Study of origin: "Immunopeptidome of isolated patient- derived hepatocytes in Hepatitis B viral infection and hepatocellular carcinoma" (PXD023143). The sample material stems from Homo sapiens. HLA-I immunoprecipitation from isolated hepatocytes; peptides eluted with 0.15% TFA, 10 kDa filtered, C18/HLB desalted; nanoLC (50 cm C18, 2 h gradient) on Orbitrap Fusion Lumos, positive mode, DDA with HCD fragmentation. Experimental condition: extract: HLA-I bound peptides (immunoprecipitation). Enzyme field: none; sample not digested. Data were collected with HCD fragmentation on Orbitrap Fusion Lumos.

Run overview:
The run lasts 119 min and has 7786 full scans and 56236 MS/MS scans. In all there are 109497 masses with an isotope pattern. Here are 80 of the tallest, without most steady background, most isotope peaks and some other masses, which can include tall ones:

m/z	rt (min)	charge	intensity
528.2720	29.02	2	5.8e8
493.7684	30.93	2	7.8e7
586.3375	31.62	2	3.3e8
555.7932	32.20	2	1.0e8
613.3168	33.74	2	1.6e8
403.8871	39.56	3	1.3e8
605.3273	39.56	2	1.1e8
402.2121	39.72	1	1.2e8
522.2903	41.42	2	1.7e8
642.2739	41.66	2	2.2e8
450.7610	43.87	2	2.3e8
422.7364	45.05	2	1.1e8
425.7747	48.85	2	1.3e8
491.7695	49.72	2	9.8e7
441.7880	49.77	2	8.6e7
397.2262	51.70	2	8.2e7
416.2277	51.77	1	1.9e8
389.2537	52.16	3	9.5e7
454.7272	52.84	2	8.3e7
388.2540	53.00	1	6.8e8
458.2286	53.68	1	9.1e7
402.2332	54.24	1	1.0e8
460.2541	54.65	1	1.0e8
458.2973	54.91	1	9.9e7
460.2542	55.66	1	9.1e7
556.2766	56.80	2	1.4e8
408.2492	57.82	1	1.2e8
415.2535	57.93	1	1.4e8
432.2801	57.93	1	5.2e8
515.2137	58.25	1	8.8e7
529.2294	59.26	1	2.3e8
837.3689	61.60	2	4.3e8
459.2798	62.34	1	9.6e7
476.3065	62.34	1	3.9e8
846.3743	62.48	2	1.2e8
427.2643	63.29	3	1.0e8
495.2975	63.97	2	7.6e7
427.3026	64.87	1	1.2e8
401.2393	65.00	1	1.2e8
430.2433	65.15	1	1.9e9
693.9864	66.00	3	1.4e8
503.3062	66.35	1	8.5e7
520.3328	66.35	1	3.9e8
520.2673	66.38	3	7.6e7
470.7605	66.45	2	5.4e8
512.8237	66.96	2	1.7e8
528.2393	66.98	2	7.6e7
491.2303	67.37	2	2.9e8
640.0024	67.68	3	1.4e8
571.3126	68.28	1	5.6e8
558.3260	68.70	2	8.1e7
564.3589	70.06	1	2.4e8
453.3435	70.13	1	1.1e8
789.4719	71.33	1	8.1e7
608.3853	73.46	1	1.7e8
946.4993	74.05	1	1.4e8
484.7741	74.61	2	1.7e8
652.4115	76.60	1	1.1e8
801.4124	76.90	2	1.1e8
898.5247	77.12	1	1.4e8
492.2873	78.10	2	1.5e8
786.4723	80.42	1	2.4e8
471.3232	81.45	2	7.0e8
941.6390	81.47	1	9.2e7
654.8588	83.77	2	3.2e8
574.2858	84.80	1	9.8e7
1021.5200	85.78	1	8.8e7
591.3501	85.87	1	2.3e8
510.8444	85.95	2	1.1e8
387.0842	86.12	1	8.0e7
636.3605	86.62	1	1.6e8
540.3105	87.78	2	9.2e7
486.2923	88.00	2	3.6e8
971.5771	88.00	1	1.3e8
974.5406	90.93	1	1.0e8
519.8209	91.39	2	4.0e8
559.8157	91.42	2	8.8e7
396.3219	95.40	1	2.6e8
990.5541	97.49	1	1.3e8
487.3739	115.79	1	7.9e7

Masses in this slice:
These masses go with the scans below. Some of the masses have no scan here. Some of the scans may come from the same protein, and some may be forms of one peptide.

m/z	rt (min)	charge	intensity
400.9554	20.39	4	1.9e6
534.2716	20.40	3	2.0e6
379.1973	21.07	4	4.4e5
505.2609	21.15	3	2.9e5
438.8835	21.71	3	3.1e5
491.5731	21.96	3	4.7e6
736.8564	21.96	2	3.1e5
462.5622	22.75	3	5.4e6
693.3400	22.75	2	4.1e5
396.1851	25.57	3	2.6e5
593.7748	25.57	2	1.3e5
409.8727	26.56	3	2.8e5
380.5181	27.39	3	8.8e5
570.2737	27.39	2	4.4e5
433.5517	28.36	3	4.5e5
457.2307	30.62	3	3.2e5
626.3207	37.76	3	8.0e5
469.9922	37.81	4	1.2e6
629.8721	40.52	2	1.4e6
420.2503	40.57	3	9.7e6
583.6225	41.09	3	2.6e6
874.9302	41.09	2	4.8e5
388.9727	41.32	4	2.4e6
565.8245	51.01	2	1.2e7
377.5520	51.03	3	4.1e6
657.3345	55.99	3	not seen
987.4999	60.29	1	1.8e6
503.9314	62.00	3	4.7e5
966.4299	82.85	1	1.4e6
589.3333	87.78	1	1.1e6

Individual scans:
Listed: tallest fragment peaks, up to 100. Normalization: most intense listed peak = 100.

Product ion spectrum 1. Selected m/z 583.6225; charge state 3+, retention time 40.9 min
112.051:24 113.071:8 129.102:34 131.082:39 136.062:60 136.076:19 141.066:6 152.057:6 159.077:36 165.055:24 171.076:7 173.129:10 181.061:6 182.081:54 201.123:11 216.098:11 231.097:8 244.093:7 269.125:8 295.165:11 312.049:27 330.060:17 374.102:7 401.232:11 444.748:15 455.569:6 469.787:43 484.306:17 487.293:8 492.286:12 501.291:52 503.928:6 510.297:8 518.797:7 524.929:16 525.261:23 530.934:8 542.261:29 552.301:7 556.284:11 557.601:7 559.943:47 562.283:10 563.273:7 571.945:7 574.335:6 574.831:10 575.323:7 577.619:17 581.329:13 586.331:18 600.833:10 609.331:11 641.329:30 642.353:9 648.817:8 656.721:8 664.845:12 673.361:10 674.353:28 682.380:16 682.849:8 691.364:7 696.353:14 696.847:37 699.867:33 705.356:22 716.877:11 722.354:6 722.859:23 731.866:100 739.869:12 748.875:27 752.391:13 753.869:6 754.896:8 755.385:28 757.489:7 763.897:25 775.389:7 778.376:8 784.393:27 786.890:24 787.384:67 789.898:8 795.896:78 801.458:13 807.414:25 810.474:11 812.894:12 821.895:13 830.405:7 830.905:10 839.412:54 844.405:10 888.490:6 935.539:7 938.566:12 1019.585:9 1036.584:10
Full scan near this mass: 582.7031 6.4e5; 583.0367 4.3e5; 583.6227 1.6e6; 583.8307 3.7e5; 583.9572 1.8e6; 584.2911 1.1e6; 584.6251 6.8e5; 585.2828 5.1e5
Putative peptide: ASQDM[Oxidation]FDKKTKASLY
Conf.: 0.99
What each peak is:
131.082 a2
136.076 imm(Y)
141.066 b2-H2O
159.077 b2
173.129 internal SL-CO
182.081 y1
201.123 internal SL
216.098 internal SQ
244.093 internal QD
269.125 b3-H2O
295.165 y2
469.787 y8++
530.934 y13+++
559.943 y14+++
577.619 precursor-H2O+++
581.329 y5
600.833 y10++
642.353 y11-CH4SO++
648.817 b11++
674.353 y11++
682.380 y6
699.867 y12-CH4SO++
722.859 y12-H2O++
731.866 y12++
763.897 y13-CH4SO++
775.389 b14-H2O++
784.393 b14++
786.890 y13-H2O++
787.384 y13-NH3++
795.896 y13++
807.414 y14-CH4SO++
810.474 y7
830.405 y14-H2O++
830.905 y14-NH3++
839.412 y14++
938.566 y8

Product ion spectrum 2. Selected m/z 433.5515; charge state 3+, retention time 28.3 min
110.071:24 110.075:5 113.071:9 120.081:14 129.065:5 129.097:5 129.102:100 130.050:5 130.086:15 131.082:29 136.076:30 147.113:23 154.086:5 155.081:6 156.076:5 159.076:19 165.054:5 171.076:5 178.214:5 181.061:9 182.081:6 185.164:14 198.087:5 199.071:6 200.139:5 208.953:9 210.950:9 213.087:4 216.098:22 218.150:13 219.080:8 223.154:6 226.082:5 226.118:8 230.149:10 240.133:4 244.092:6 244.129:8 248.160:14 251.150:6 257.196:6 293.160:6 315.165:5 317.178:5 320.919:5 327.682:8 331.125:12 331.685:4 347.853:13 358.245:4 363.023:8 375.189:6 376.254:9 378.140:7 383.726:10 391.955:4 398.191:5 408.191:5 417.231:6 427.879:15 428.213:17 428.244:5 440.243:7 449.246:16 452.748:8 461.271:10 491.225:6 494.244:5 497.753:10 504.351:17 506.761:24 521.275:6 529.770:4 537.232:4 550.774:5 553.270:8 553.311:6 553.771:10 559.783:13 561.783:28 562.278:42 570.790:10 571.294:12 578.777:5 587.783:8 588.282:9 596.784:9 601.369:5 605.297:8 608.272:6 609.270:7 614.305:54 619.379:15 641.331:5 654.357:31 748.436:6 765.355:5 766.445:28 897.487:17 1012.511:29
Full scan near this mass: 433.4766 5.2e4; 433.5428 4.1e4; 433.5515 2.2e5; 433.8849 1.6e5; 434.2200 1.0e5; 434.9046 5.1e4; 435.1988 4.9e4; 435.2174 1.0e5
Compared with scan 1, this peptide measures about 450.21 Da lighter. Recurring here: that scan's b2. Shifted by that mass, divided by the ion's charge: that scan's y11++ to 449.246 (y7++ here), y12++ to 506.761 (y8++ here), y13++ to 570.790 (y9++ here), y14++ to 614.305 (y10++ here).
Putative peptide: ASQDMFDKKTK
Conf.: 0.99
What each peak is:
120.081 imm(F)
129.102 y1-H2O
130.086 y1-NH3
131.082 a2
147.113 y1
159.076 b2
198.087 internal SQ-H2O
216.098 internal SQ
230.149 y2-H2O
244.092 internal QD
244.129 internal DK
248.160 y2
257.196 internal KK
331.125 internal SQD
358.245 y3-H2O
376.254 y3
383.726 y6++
427.879 precursor-NH3+++
428.213 precursor-NH3+++ isotope
440.243 y7-H2O++
449.246 y7++
497.753 y8-H2O++
504.351 y4
506.761 y8++
561.783 y9-H2O++
562.278 y9-NH3++
570.790 y9++
571.294 y9++ isotope
601.369 y5-H2O
605.297 y10-H2O++
614.305 y10++
619.379 y5
748.436 y6-H2O
766.445 y6
897.487 y7
1012.511 y8

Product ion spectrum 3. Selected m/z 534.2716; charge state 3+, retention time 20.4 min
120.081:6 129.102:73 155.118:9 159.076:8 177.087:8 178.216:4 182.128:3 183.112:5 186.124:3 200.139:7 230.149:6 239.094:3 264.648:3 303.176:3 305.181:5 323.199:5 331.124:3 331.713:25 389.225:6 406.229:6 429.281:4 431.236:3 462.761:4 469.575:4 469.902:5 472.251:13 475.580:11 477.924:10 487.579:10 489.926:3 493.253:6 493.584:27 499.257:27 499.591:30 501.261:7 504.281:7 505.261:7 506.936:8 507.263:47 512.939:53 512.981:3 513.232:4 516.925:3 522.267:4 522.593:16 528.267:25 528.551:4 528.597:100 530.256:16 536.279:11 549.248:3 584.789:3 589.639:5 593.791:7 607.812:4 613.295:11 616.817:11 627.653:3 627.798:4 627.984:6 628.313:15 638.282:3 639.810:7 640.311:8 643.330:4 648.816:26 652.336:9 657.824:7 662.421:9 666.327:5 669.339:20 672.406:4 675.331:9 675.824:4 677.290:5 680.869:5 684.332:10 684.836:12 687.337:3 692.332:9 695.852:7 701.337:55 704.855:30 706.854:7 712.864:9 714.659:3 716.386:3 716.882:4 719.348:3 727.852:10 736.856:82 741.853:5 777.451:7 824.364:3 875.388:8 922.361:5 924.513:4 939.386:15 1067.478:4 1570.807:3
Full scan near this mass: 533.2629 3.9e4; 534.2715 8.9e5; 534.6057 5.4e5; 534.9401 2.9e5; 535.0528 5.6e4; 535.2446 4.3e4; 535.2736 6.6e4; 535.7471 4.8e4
Putative peptide: KASQDM[Oxidation]FDKKTKAS
Conf.: 0.99
What each peak is:
120.081 imm(F)
159.076 y2-H2O
177.087 y2
182.128 b2-H2O
183.112 b2-NH3
200.139 b2
230.149 internal KT
305.181 y3
323.199 y6-NH3++
331.124 internal SQD
331.713 y6++
389.225 y7++
406.229 y4
429.281 internal KTKA
462.761 y8++
504.281 y9-CH4SO++
512.939 precursor-CH4SO+++
513.232 b5-NH3
528.267 precursor-H2O+++
528.597 precursor-NH3+++
530.256 b5
536.279 y9++
584.789 y10-H2O++
593.791 y10++
613.295 b6-CH4SO
639.810 b11-H2O++
640.311 b11-H2O++ isotope
648.816 b11++
657.824 y11++
662.421 y6
669.339 y12-CH4SO++
677.290 b6
692.332 y12-H2O++
701.337 y12++
704.855 y13-CH4SO++
712.864 b12++
727.852 y13-H2O++
736.856 y13++
777.451 y7
824.364 b7
875.388 b8-CH4SO
922.361 b8-NH3
924.513 y8
939.386 b8
1067.478 b9

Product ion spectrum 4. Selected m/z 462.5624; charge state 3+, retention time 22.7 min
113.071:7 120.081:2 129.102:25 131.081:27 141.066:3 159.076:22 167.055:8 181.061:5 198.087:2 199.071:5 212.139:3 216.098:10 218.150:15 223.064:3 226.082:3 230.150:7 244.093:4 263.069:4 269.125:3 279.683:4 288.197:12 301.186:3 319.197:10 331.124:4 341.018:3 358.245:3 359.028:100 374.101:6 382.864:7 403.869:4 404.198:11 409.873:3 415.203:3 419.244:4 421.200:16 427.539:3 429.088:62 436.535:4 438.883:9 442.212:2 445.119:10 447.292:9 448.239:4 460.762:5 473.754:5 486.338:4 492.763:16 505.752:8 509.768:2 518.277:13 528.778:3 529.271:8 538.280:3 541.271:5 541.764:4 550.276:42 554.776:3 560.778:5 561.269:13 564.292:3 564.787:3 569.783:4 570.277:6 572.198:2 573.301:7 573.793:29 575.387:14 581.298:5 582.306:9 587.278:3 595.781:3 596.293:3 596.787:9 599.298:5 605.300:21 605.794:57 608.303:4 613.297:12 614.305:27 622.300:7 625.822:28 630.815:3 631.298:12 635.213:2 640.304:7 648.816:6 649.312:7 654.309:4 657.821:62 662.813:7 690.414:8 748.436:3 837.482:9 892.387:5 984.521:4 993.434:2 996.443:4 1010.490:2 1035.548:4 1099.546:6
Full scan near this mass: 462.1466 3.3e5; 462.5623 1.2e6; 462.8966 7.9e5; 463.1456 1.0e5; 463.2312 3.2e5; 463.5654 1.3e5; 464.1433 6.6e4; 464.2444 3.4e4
Against scan 1, this peptide measures about 363.18 Da lighter. Recurring here: that scan's b2 and b11++. Moved by the same mass, divided by the ion's charge: scan 1's y5 to 218.150 (y2 here), y6 to 319.197 (y3 here), y7 to 447.292 (y4 here), y8 to 575.387 (y5 here), y8++ to 288.197 (y5++ here).
Putative peptide: ASQDM[Oxidation]FDKKTKA
Conf.: 0.99
What each peak is:
120.081 imm(F)
131.081 a2
141.066 b2-H2O
159.076 b2
198.087 internal SQ-H2O
212.139 internal KT-H2O
216.098 internal SQ
218.150 y2
230.150 internal KT
244.093 internal QD
263.069 internal DM[Oxidation]
269.125 b3-H2O
279.683 y5-NH3++
288.197 y5++
301.186 y3-H2O
319.197 y3
331.124 internal SQD
358.245 internal KKT
409.873 y10+++
419.244 y7++
438.883 y11+++
447.292 y4
460.762 y8-CH4SO++
486.338 internal KKTK
492.763 y8++
518.277 y9-CH4SO++
541.271 y9-H2O++
541.764 y9-NH3++
550.276 y9++
575.387 y5
582.306 y10-CH4SO++
605.300 y10-H2O++
605.794 y10-NH3++
614.305 y10++
625.822 y11-CH4SO++
640.304 b11-NH3++
648.816 b11++
649.312 y11-NH3++
657.821 y11++
690.414 y6
837.482 y7
984.521 y8
1035.548 y9-CH4SO
1099.546 y9

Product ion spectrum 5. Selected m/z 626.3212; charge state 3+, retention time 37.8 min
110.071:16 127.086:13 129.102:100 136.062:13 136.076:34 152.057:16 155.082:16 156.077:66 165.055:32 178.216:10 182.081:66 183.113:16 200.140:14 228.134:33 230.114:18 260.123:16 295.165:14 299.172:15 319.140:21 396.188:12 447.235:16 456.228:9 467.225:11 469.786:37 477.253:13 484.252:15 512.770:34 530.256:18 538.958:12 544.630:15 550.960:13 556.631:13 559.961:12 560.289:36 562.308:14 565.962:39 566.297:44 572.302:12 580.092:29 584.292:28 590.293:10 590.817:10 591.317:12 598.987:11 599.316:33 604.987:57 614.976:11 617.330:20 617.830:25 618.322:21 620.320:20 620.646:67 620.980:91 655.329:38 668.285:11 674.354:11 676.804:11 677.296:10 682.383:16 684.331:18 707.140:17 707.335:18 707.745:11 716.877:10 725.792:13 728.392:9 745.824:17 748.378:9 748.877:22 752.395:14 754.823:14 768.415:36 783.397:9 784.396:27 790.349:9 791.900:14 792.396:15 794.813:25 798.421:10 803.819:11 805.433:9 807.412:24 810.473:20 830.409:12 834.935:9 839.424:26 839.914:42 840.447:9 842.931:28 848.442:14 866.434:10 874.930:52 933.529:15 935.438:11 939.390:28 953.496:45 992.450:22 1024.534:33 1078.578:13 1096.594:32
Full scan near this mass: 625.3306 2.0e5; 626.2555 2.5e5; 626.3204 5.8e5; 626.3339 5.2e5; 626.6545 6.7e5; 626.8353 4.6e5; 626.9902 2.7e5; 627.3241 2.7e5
Relative to scan 1, this peptide measures about 128.10 Da heavier. Shared peaks include that scan's y1, y2, y6, y7, y8++ and y11++. Shifted by that mass, divided by the ion's charge: scan 1's b14++ to 848.442 (b15++ here).
Putative peptide: KASQDM[Oxidation]FDKKTKASLY
Conf.: 0.99
What each peak is:
136.076 imm(Y)
182.081 y1
183.113 b2-NH3
200.140 b2
295.165 y2
469.786 y8++
530.256 b5
604.987 precursor-CH4SO+++
620.320 precursor-H2O+++
620.646 precursor-NH3+++
620.980 precursor-NH3+++ isotope
674.354 y11++
677.296 b6
682.383 y6
748.378 b13++
791.900 b14++
792.396 b14++ isotope
810.473 y7
830.409 y14-H2O++
842.931 y15-CH4SO++
848.442 b15++
874.930 y15++
939.390 b8

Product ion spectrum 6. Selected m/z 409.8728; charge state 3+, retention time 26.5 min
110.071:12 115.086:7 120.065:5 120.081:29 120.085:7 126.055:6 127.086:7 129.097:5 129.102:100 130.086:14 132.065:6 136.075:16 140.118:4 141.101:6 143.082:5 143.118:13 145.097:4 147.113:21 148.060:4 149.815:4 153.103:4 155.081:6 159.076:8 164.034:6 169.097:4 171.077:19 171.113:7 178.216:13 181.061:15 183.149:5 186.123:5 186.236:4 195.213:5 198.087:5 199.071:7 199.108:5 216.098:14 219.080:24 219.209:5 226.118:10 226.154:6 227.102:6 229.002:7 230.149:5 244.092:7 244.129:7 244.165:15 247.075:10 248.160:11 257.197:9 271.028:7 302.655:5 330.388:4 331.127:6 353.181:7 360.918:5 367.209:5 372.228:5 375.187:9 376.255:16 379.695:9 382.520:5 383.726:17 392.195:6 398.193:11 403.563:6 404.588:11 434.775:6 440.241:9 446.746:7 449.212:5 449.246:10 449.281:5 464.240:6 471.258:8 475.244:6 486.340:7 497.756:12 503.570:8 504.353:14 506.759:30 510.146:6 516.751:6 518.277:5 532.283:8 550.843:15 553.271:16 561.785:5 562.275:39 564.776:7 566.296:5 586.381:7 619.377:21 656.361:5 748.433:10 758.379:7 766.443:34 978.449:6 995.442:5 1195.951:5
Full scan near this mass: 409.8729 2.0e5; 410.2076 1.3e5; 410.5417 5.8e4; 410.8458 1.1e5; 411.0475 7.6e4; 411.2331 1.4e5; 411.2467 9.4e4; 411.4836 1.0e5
Against scan 2, the neutral mass is about 71.04 Da lighter. Shared peaks include that scan's y2, y3, y4, y5, y6, y6++, y7++ and y8++.
Putative peptide: SQDMFDKKTK
Conf.: 0.99
What each peak is:
120.081 imm(F)
129.102 y1-H2O
130.086 y1-NH3
147.113 y1
198.087 b2-H2O
199.071 b2-NH3
216.098 b2
230.149 y2-H2O
244.165 y4-NH3++
248.160 y2
331.127 b3
376.255 y3
383.726 y6++
440.241 y7-H2O++
449.246 y7++
486.340 y4-H2O
497.756 y8-H2O++
504.353 y4
506.759 y8++
561.785 y9-H2O++
562.275 y9-NH3++
619.377 y5
748.433 y6-H2O
766.443 y6

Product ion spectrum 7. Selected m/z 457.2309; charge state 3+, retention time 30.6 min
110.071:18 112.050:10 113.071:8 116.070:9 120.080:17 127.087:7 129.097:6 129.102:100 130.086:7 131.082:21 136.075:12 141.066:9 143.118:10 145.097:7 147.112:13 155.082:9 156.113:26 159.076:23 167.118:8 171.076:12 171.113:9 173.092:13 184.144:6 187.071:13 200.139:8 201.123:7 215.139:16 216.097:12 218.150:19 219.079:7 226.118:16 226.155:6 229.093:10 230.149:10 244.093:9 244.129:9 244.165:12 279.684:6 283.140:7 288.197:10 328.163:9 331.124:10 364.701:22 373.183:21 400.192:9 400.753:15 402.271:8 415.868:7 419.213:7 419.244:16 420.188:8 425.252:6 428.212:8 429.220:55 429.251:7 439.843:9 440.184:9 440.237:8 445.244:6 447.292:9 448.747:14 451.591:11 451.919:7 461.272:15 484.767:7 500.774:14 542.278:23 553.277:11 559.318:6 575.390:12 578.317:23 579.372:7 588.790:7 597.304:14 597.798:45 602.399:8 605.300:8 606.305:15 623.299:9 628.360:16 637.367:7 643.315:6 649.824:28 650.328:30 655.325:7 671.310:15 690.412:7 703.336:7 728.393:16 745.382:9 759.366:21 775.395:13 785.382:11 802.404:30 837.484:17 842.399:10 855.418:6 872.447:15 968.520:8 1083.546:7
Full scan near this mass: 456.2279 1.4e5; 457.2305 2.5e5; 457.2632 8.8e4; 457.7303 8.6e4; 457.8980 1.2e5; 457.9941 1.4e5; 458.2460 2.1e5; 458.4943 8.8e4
Relative to scan 4, the neutral mass is about 15.99 Da lighter. Shared peaks include scan 4's b2, y2, y4, y5, y5++, y6, y7 and y7++. Shifted by that mass, divided by the ion's charge: that scan's y8 to 968.520, y8++ to 484.767, y9 to 1083.546, y9++ to 542.278, y10++ to 606.305.
Putative peptide: ASQDMFDKKTKA
Conf.: 0.99
What each peak is:
120.080 imm(F)
131.082 a2
141.066 b2-H2O
159.076 b2
200.139 y2-H2O
201.123 y2-NH3
218.150 y2
279.684 y5-NH3++
288.197 y5++
331.124 internal SQD
419.244 y7++
447.292 y4
484.767 y8++
542.278 y9++
575.390 y5
597.304 y10-H2O++
597.798 y10-NH3++
606.305 y10++
649.824 y11++
650.328 y11++ isotope
690.412 y6
837.484 y7
968.520 y8
1083.546 y9

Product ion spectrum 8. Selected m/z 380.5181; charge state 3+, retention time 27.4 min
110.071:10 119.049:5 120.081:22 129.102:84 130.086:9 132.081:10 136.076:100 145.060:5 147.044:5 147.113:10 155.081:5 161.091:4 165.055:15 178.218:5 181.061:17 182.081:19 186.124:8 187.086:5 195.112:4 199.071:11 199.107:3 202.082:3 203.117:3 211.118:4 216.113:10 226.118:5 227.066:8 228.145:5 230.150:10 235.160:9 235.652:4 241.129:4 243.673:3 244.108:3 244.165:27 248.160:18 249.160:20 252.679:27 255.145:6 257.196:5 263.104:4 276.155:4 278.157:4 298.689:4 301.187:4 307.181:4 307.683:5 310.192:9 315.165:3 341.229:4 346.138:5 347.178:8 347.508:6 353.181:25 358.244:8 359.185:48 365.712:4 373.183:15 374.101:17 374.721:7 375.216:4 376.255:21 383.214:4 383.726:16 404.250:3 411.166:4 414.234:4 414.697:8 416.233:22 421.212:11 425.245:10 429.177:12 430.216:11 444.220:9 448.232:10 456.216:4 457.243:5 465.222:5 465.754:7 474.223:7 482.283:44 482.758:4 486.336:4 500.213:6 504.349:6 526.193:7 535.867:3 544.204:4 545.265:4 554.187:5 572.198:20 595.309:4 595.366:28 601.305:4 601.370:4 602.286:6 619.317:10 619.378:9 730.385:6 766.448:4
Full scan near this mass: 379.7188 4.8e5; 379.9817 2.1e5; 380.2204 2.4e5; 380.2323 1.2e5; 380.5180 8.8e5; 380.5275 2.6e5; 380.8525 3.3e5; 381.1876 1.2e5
Against scan 6, the neutral mass is about 88.06 Da lighter. Recurring here: scan 6's y1, y2, y3, y4, y5, y6 and y6++.
Putative peptide: [Gln->pyro-Glu]-QDM[Oxidation]FDKKTK
Conf.: 0.99
What each peak is:
120.081 imm(F)
129.102 y1-H2O
130.086 y1-NH3
147.113 y1
199.071 a2
227.066 b2
230.150 y2-H2O
243.673 y4-H2O++
244.165 y4-NH3++
248.160 y2
252.679 y4++
301.187 y5-H2O++
310.192 y5++
358.244 y3-H2O
359.185 precursor-CH4SO+++
374.101 b3
374.721 y6-H2O++
375.216 y6-NH3++
376.255 y3
383.726 y6++
425.245 y7-CH4SO++
457.243 y7++
486.336 y4-H2O
504.349 y4
572.198 b5-CH4SO
601.370 y5-H2O
619.378 y5
766.448 y6

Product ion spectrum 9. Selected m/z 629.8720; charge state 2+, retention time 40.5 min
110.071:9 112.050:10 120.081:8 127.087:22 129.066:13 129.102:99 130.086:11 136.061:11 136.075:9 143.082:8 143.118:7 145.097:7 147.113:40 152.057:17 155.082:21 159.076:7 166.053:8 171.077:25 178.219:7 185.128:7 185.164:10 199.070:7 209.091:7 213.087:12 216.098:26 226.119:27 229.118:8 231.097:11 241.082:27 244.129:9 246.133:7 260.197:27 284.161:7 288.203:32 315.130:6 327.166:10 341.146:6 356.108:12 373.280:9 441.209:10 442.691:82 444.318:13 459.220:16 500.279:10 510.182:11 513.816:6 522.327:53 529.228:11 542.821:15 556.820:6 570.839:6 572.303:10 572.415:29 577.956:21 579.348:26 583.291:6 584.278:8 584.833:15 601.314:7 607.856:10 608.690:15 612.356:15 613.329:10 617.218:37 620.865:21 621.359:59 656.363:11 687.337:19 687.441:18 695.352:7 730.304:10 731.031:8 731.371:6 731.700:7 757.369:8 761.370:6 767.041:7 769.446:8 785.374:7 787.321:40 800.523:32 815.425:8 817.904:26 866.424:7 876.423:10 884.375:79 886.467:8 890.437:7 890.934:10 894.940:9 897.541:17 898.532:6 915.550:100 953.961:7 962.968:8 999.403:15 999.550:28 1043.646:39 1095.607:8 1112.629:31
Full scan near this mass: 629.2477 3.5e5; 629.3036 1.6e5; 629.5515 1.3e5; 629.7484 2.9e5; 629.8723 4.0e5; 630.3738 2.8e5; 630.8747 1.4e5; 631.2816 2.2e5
Putative peptide: TNKDLDKALLK
Conf.: 0.99
What each peak is:
129.102 y1-H2O
130.086 y1-NH3
147.113 y1
185.128 internal AL
199.070 b2-NH3
216.098 b2
229.118 internal DL
244.129 internal KD
260.197 y2
327.166 b3-NH3
373.280 y3
441.209 b4-H2O
444.318 y4
459.220 b4
500.279 b9++
513.816 y9-NH3++
522.327 y9++
556.820 b10++
570.839 y10-NH3++
572.303 b5
572.415 y5
579.348 y10++
620.865 precursor-H2O++
621.359 precursor-NH3++
687.337 b6
687.441 y6
800.523 y7
815.425 b7
886.467 b8
897.541 y8-H2O
898.532 y8-NH3
915.550 y8
999.550 b9
1043.646 y9
1095.607 b10-NH3
1112.629 b10

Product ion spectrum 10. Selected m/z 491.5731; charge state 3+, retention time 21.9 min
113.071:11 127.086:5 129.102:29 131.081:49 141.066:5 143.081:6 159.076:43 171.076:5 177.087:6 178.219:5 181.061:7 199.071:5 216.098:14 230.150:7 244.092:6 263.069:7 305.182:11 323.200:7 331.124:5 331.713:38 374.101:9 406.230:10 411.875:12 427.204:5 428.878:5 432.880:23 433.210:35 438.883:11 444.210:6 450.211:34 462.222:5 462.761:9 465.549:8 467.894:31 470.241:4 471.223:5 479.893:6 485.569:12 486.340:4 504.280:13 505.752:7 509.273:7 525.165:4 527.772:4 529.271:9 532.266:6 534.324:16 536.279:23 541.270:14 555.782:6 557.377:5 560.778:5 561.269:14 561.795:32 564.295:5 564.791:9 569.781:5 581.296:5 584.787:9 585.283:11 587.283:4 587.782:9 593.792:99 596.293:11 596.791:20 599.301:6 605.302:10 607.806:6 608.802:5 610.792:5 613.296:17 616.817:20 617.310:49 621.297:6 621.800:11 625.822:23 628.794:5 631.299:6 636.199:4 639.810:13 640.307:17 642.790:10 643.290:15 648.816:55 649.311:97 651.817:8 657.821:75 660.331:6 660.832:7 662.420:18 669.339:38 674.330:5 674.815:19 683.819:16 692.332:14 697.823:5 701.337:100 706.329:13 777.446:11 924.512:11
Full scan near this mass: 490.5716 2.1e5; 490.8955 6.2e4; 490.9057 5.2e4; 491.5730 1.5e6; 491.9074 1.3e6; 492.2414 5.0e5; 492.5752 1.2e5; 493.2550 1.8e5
Relative to scan 4, the neutral mass is about 87.03 Da heavier. Shared peaks include scan 4's b2 and b11++. Shifted by that mass, divided by the ion's charge: that scan's y2 to 305.182 (y3 here), y3 to 406.230 (y4 here), y4 to 534.324 (y5 here), y5 to 662.420 (y6 here), y5++ to 331.713 (y6++ here).
Putative peptide: ASQDM[Oxidation]FDKKTKAS
Conf.: 0.99
What each peak is:
131.081 a2
141.066 b2-H2O
159.076 b2
177.087 y2
216.098 internal SQ
230.150 internal KT
244.092 internal QD
263.069 internal DM[Oxidation]
305.182 y3
323.200 y6-NH3++
331.124 internal SQD
331.713 y6++
406.230 y4
438.883 y11+++
462.761 y8++
467.894 y12+++
470.241 precursor-CH4SO+++
485.569 precursor-H2O+++
486.340 internal KKTK
504.280 y9-CH4SO++
525.165 internal DM[Oxidation]FD
534.324 y5
536.279 y9++
561.795 y10-CH4SO++
584.787 y10-H2O++
585.283 y10-NH3++
593.792 y10++
625.822 y11-CH4SO++
639.810 b11-H2O++
640.307 b11-NH3++
648.816 b11++
649.311 y11-NH3++
657.821 y11++
662.420 y6
669.339 y12-CH4SO++
692.332 y12-H2O++
701.337 y12++
777.446 y7
924.512 y8

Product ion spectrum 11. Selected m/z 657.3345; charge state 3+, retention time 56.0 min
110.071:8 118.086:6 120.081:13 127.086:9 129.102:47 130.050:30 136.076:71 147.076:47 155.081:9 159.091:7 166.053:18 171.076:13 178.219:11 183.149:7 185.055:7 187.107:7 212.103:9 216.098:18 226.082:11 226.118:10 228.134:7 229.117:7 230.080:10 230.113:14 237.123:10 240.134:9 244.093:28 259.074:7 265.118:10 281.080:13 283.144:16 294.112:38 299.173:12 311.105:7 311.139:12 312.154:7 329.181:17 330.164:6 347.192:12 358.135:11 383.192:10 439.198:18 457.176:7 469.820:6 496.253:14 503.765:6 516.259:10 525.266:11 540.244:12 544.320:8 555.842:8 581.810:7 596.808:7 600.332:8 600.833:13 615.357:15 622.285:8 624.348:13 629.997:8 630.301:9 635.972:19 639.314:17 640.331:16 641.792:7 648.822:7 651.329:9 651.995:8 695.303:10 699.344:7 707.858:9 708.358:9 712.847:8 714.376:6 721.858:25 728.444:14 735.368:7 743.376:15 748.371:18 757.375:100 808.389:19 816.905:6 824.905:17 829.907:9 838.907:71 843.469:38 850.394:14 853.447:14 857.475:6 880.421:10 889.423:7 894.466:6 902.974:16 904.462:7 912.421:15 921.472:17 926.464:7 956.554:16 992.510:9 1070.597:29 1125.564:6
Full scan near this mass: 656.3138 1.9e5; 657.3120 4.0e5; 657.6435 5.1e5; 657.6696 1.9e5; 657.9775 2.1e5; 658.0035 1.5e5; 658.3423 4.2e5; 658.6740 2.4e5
Putative peptide: YTNKDLDKALLKASQDM[Oxidation]
Conf.: 0.99
What each peak is:
136.076 imm(Y)
166.053 y1
237.123 a2
265.118 b2
281.080 y2
516.259 b9-H2O++
525.266 b9++
581.810 b10++
622.285 b5
651.329 precursor-H2O+++
695.303 y6
735.368 b6
808.389 y7
850.394 b7
853.447 y15++
857.475 y8-CH4SO
894.466 b16-NH3++
902.974 b16++
921.472 y8
992.510 y9

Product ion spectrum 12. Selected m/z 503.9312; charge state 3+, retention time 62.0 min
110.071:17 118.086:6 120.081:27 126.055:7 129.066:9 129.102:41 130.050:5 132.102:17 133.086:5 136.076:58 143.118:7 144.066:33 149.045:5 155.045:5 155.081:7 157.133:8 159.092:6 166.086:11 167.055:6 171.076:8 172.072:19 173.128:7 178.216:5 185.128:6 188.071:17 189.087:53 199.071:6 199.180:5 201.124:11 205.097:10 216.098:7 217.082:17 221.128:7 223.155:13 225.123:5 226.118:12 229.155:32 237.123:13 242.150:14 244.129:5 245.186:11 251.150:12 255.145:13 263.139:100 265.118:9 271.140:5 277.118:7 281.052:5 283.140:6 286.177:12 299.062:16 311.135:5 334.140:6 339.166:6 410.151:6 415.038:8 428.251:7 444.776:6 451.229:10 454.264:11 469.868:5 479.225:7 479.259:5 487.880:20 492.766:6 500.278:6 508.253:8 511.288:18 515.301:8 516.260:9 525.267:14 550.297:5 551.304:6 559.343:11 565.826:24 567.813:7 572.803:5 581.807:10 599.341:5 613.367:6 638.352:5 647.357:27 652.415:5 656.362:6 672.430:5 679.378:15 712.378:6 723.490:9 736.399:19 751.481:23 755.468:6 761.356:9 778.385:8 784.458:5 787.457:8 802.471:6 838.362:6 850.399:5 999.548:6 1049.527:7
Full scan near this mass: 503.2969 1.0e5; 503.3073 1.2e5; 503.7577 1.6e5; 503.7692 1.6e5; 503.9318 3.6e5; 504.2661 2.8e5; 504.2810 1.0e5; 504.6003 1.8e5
Putative peptide: DTYTNKDLDKALL
Conf.: 0.99
What each peak is:
132.102 y1
136.076 imm(Y)
189.087 a2
199.071 b2-H2O
217.082 b2
245.186 y2
428.251 internal LDKA
515.301 y9++
559.343 y5
565.826 y10++
638.352 y11-H2O++
647.357 y11++
672.430 y6
787.457 y7
838.362 b7

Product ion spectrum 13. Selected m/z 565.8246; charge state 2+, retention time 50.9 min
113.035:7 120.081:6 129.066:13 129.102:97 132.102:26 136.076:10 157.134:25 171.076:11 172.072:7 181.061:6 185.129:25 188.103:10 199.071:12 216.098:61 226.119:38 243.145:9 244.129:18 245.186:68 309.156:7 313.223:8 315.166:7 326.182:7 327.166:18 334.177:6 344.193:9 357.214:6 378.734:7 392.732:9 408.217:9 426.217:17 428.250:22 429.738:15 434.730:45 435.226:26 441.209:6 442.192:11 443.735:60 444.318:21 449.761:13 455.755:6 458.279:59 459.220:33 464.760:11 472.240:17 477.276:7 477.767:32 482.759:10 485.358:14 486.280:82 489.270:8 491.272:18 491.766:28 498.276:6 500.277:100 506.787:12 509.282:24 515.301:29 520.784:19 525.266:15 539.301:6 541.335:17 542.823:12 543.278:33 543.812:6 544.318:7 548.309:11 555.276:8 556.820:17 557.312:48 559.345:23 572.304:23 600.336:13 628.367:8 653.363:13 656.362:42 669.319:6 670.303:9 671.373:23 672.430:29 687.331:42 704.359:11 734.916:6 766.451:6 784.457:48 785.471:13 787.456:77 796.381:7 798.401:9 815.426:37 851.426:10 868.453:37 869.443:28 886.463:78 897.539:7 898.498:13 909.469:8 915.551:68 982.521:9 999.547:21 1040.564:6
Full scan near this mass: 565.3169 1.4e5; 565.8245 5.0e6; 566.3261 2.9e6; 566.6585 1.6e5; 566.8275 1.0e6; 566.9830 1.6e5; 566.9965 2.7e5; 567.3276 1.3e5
Relative to scan 9, this peptide measures about 128.09 Da lighter. Shared peaks include that scan's b2, b4, b5, b6, b7, b8, b9 and b9++. Shifted by that mass: that scan's y2 to 132.102 (y1 here), y3 to 245.186 (y2 here), y5 to 444.318 (y4 here), y6 to 559.345 (y5 here), y7 to 672.430 (y6 here).
Putative peptide: TNKDLDKALL
Conf.: 0.99
What each peak is:
132.102 y1
157.134 internal AL-CO
185.129 internal AL
188.103 a2
199.071 b2-NH3
216.098 b2
243.145 internal NK
244.129 internal KD
245.186 y2
313.223 internal KAL
315.166 internal DKA
326.182 b3-H2O
327.166 b3-NH3
344.193 b3
357.214 internal KDL
408.217 b7++
428.250 internal LDKA
434.730 b8-H2O++
435.226 b8-NH3++
441.209 b4-H2O
442.192 b4-NH3
443.735 b8++
444.318 y4
449.761 y8-NH3++
458.279 y8++
459.220 b4
472.240 internal KDLD
491.272 b9-H2O++
491.766 b9-NH3++
500.277 b9++
506.787 y9-NH3++
515.301 y9++
541.335 y5-H2O
555.276 b5-NH3
556.820 precursor-H2O++
557.312 precursor-NH3++
559.345 y5
572.304 b5
669.319 b6-H2O
670.303 b6-NH3
672.430 y6
687.331 b6
787.456 y7
798.401 b7-NH3
815.426 b7
868.453 b8-H2O
869.443 b8-NH3
886.463 b8
897.539 y8-H2O
915.551 y8
982.521 b9-NH3
999.547 b9

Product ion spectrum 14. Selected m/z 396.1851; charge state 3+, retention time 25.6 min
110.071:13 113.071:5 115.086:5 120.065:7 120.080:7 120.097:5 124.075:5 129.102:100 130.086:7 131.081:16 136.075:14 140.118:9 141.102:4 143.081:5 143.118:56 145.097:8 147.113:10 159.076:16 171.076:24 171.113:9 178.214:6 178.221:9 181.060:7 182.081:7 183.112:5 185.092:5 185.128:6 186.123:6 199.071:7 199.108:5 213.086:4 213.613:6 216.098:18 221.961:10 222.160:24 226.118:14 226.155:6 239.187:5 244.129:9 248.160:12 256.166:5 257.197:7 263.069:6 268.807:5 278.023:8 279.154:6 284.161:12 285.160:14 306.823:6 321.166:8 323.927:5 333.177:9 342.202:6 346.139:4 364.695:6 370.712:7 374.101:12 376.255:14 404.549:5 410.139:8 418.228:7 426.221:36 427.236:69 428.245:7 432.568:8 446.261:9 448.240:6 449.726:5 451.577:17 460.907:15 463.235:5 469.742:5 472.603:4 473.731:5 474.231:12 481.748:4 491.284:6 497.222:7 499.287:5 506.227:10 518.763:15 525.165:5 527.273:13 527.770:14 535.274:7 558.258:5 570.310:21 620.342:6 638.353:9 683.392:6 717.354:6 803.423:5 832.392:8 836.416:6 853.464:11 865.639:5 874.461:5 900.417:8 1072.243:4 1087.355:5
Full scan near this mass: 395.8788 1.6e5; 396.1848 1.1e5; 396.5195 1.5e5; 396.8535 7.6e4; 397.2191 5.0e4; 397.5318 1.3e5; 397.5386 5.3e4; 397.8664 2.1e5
Compared with scan 4, the neutral mass is about 199.13 Da lighter. Recurring here: scan 4's b2. Moved by the same mass: scan 4's y3 to 120.065 (y1 here), y4 to 248.160 (y2 here), y5 to 376.255 (y3 here), y6 to 491.284 (y4 here), y7 to 638.353 (y5 here).
Putative peptide: ASQDM[Oxidation]FDKKT
Conf.: 0.90
What each peak is:
120.065 y1
120.080 imm(F)
131.081 a2
159.076 b2
248.160 y2
376.255 y3
491.284 y4
506.227 y8-NH3++
558.258 y9++
620.342 y5-H2O
638.353 y5
836.416 y7-CH4SO
900.417 y7

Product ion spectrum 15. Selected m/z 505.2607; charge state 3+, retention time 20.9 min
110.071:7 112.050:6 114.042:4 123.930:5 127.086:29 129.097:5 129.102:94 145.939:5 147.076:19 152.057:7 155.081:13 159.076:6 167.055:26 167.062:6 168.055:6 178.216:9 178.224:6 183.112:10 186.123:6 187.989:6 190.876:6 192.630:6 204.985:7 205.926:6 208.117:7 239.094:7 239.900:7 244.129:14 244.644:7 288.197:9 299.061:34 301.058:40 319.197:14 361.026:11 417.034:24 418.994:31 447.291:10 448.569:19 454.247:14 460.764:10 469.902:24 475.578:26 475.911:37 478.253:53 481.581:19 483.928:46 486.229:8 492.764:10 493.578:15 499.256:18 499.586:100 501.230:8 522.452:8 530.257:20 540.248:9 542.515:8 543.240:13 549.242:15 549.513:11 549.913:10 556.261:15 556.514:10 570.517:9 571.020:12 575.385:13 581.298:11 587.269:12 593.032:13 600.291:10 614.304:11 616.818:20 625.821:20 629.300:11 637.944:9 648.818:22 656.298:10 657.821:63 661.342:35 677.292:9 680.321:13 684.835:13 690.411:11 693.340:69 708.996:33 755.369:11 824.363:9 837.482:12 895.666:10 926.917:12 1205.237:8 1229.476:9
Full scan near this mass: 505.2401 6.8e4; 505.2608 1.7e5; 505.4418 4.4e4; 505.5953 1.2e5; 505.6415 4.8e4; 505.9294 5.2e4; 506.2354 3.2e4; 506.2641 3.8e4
Against scan 3, the neutral mass is about 87.03 Da lighter. Shared peaks include that scan's b5, b6, b7 and b11++. Shifted by that mass, divided by the ion's charge: scan 3's y4 to 319.197 (y3 here), y6 to 575.385 (y5 here), y6++ to 288.197 (y5++ here), y7 to 690.411 (y6 here), y8 to 837.482 (y7 here).
Putative peptide: KASQDM[Oxidation]FDKKTKA
Conf.: 0.99
What each peak is:
183.112 b2-NH3
208.117 b4++
288.197 y5++
319.197 y3
447.291 y4
460.764 y8-CH4SO++
483.928 precursor-CH4SO+++
492.764 y8++
499.256 precursor-H2O+++
499.586 precursor-NH3+++
530.257 b5
575.385 y5
614.304 y10++
625.821 y11-CH4SO++
648.818 b11++
657.821 y11++
661.342 y12-CH4SO++
677.292 b6
684.835 y12-NH3++
690.411 y6
693.340 y12++
824.363 b7
837.482 y7

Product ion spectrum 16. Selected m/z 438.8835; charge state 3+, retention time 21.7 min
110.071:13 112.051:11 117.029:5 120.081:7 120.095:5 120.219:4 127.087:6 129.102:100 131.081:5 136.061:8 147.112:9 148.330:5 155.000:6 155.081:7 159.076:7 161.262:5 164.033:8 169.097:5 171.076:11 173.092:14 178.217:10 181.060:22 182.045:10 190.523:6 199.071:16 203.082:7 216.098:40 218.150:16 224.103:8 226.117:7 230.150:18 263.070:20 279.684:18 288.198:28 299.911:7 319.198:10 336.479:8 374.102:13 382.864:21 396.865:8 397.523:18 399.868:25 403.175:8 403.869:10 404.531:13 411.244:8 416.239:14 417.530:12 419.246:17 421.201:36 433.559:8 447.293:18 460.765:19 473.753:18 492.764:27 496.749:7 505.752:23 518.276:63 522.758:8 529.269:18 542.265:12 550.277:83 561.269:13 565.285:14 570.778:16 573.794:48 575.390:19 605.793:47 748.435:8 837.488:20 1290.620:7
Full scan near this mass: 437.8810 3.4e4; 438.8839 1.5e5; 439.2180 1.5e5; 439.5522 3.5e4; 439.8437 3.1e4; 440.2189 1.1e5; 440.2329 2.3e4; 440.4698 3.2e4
Against scan 4, the neutral mass is about 71.04 Da lighter. Recurring here: that scan's y3, y4, y5, y5++, y7, y7++, y8++ and y9++.
Putative peptide: SQDM[Oxidation]FDKKTKA
Conf.: 0.99
What each peak is:
120.081 imm(F)
199.071 b2-NH3
216.098 b2
218.150 y2
279.684 y5-NH3++
288.198 y5++
319.198 y3
419.246 y7++
447.293 y4
460.765 y8-CH4SO++
492.764 y8++
518.276 y9-CH4SO++
550.277 y9++
575.390 y5
605.793 y10-NH3++
837.488 y7

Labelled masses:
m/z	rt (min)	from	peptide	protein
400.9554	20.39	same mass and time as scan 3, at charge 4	KASQDM[Oxidation]FDKKTKAS	HMGCS2
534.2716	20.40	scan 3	KASQDM[Oxidation]FDKKTKAS	HMGCS2
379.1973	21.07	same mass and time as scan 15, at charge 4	KASQDM[Oxidation]FDKKTKA	HMGCS2
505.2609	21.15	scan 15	KASQDM[Oxidation]FDKKTKA	HMGCS2
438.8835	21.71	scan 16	SQDM[Oxidation]FDKKTKA	HMGCS2
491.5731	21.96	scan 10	ASQDM[Oxidation]FDKKTKAS	HMGCS2
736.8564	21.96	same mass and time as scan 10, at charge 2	ASQDM[Oxidation]FDKKTKAS	HMGCS2
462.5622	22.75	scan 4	ASQDM[Oxidation]FDKKTKA	HMGCS2
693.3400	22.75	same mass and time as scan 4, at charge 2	ASQDM[Oxidation]FDKKTKA	HMGCS2
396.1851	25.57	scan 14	ASQDM[Oxidation]FDKKT	HMGCS2
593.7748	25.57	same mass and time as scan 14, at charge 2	ASQDM[Oxidation]FDKKT	HMGCS2
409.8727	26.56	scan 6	SQDMFDKKTK	HMGCS2
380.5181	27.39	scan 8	[Gln->pyro-Glu]-QDM[Oxidation]FDKKTK	HMGCS2
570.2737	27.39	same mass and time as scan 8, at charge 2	[Gln->pyro-Glu]-QDM[Oxidation]FDKKTK	HMGCS2
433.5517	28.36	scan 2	ASQDMFDKKTK	HMGCS2
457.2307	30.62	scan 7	ASQDMFDKKTKA	HMGCS2
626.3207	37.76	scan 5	KASQDM[Oxidation]FDKKTKASLY	HMGCS2
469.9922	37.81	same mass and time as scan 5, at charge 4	KASQDM[Oxidation]FDKKTKASLY	HMGCS2
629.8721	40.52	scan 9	TNKDLDKALLK	HMGCS2
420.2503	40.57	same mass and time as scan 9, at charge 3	TNKDLDKALLK	HMGCS2
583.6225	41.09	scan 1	ASQDM[Oxidation]FDKKTKASLY	HMGCS2
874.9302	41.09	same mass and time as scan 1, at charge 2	ASQDM[Oxidation]FDKKTKASLY	HMGCS2
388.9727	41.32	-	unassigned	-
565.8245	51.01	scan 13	TNKDLDKALL	HMGCS2
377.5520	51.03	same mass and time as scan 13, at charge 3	TNKDLDKALL	HMGCS2
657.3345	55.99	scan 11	YTNKDLDKALLKASQDM[Oxidation]	HMGCS2
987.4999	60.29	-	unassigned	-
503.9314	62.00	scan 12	DTYTNKDLDKALL	HMGCS2
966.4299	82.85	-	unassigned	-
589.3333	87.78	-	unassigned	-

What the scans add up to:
- Scans 1, 2, 3, 4, 5, 6, 7, 8, 9, 10, 11, 12, 13, 14, 15 and 16: 15 peptides of Hydroxymethylglutaryl-CoA synthase, mitochondrial (HMGCS2, P54868). These scans cover residues 345-373 of its 508 residues.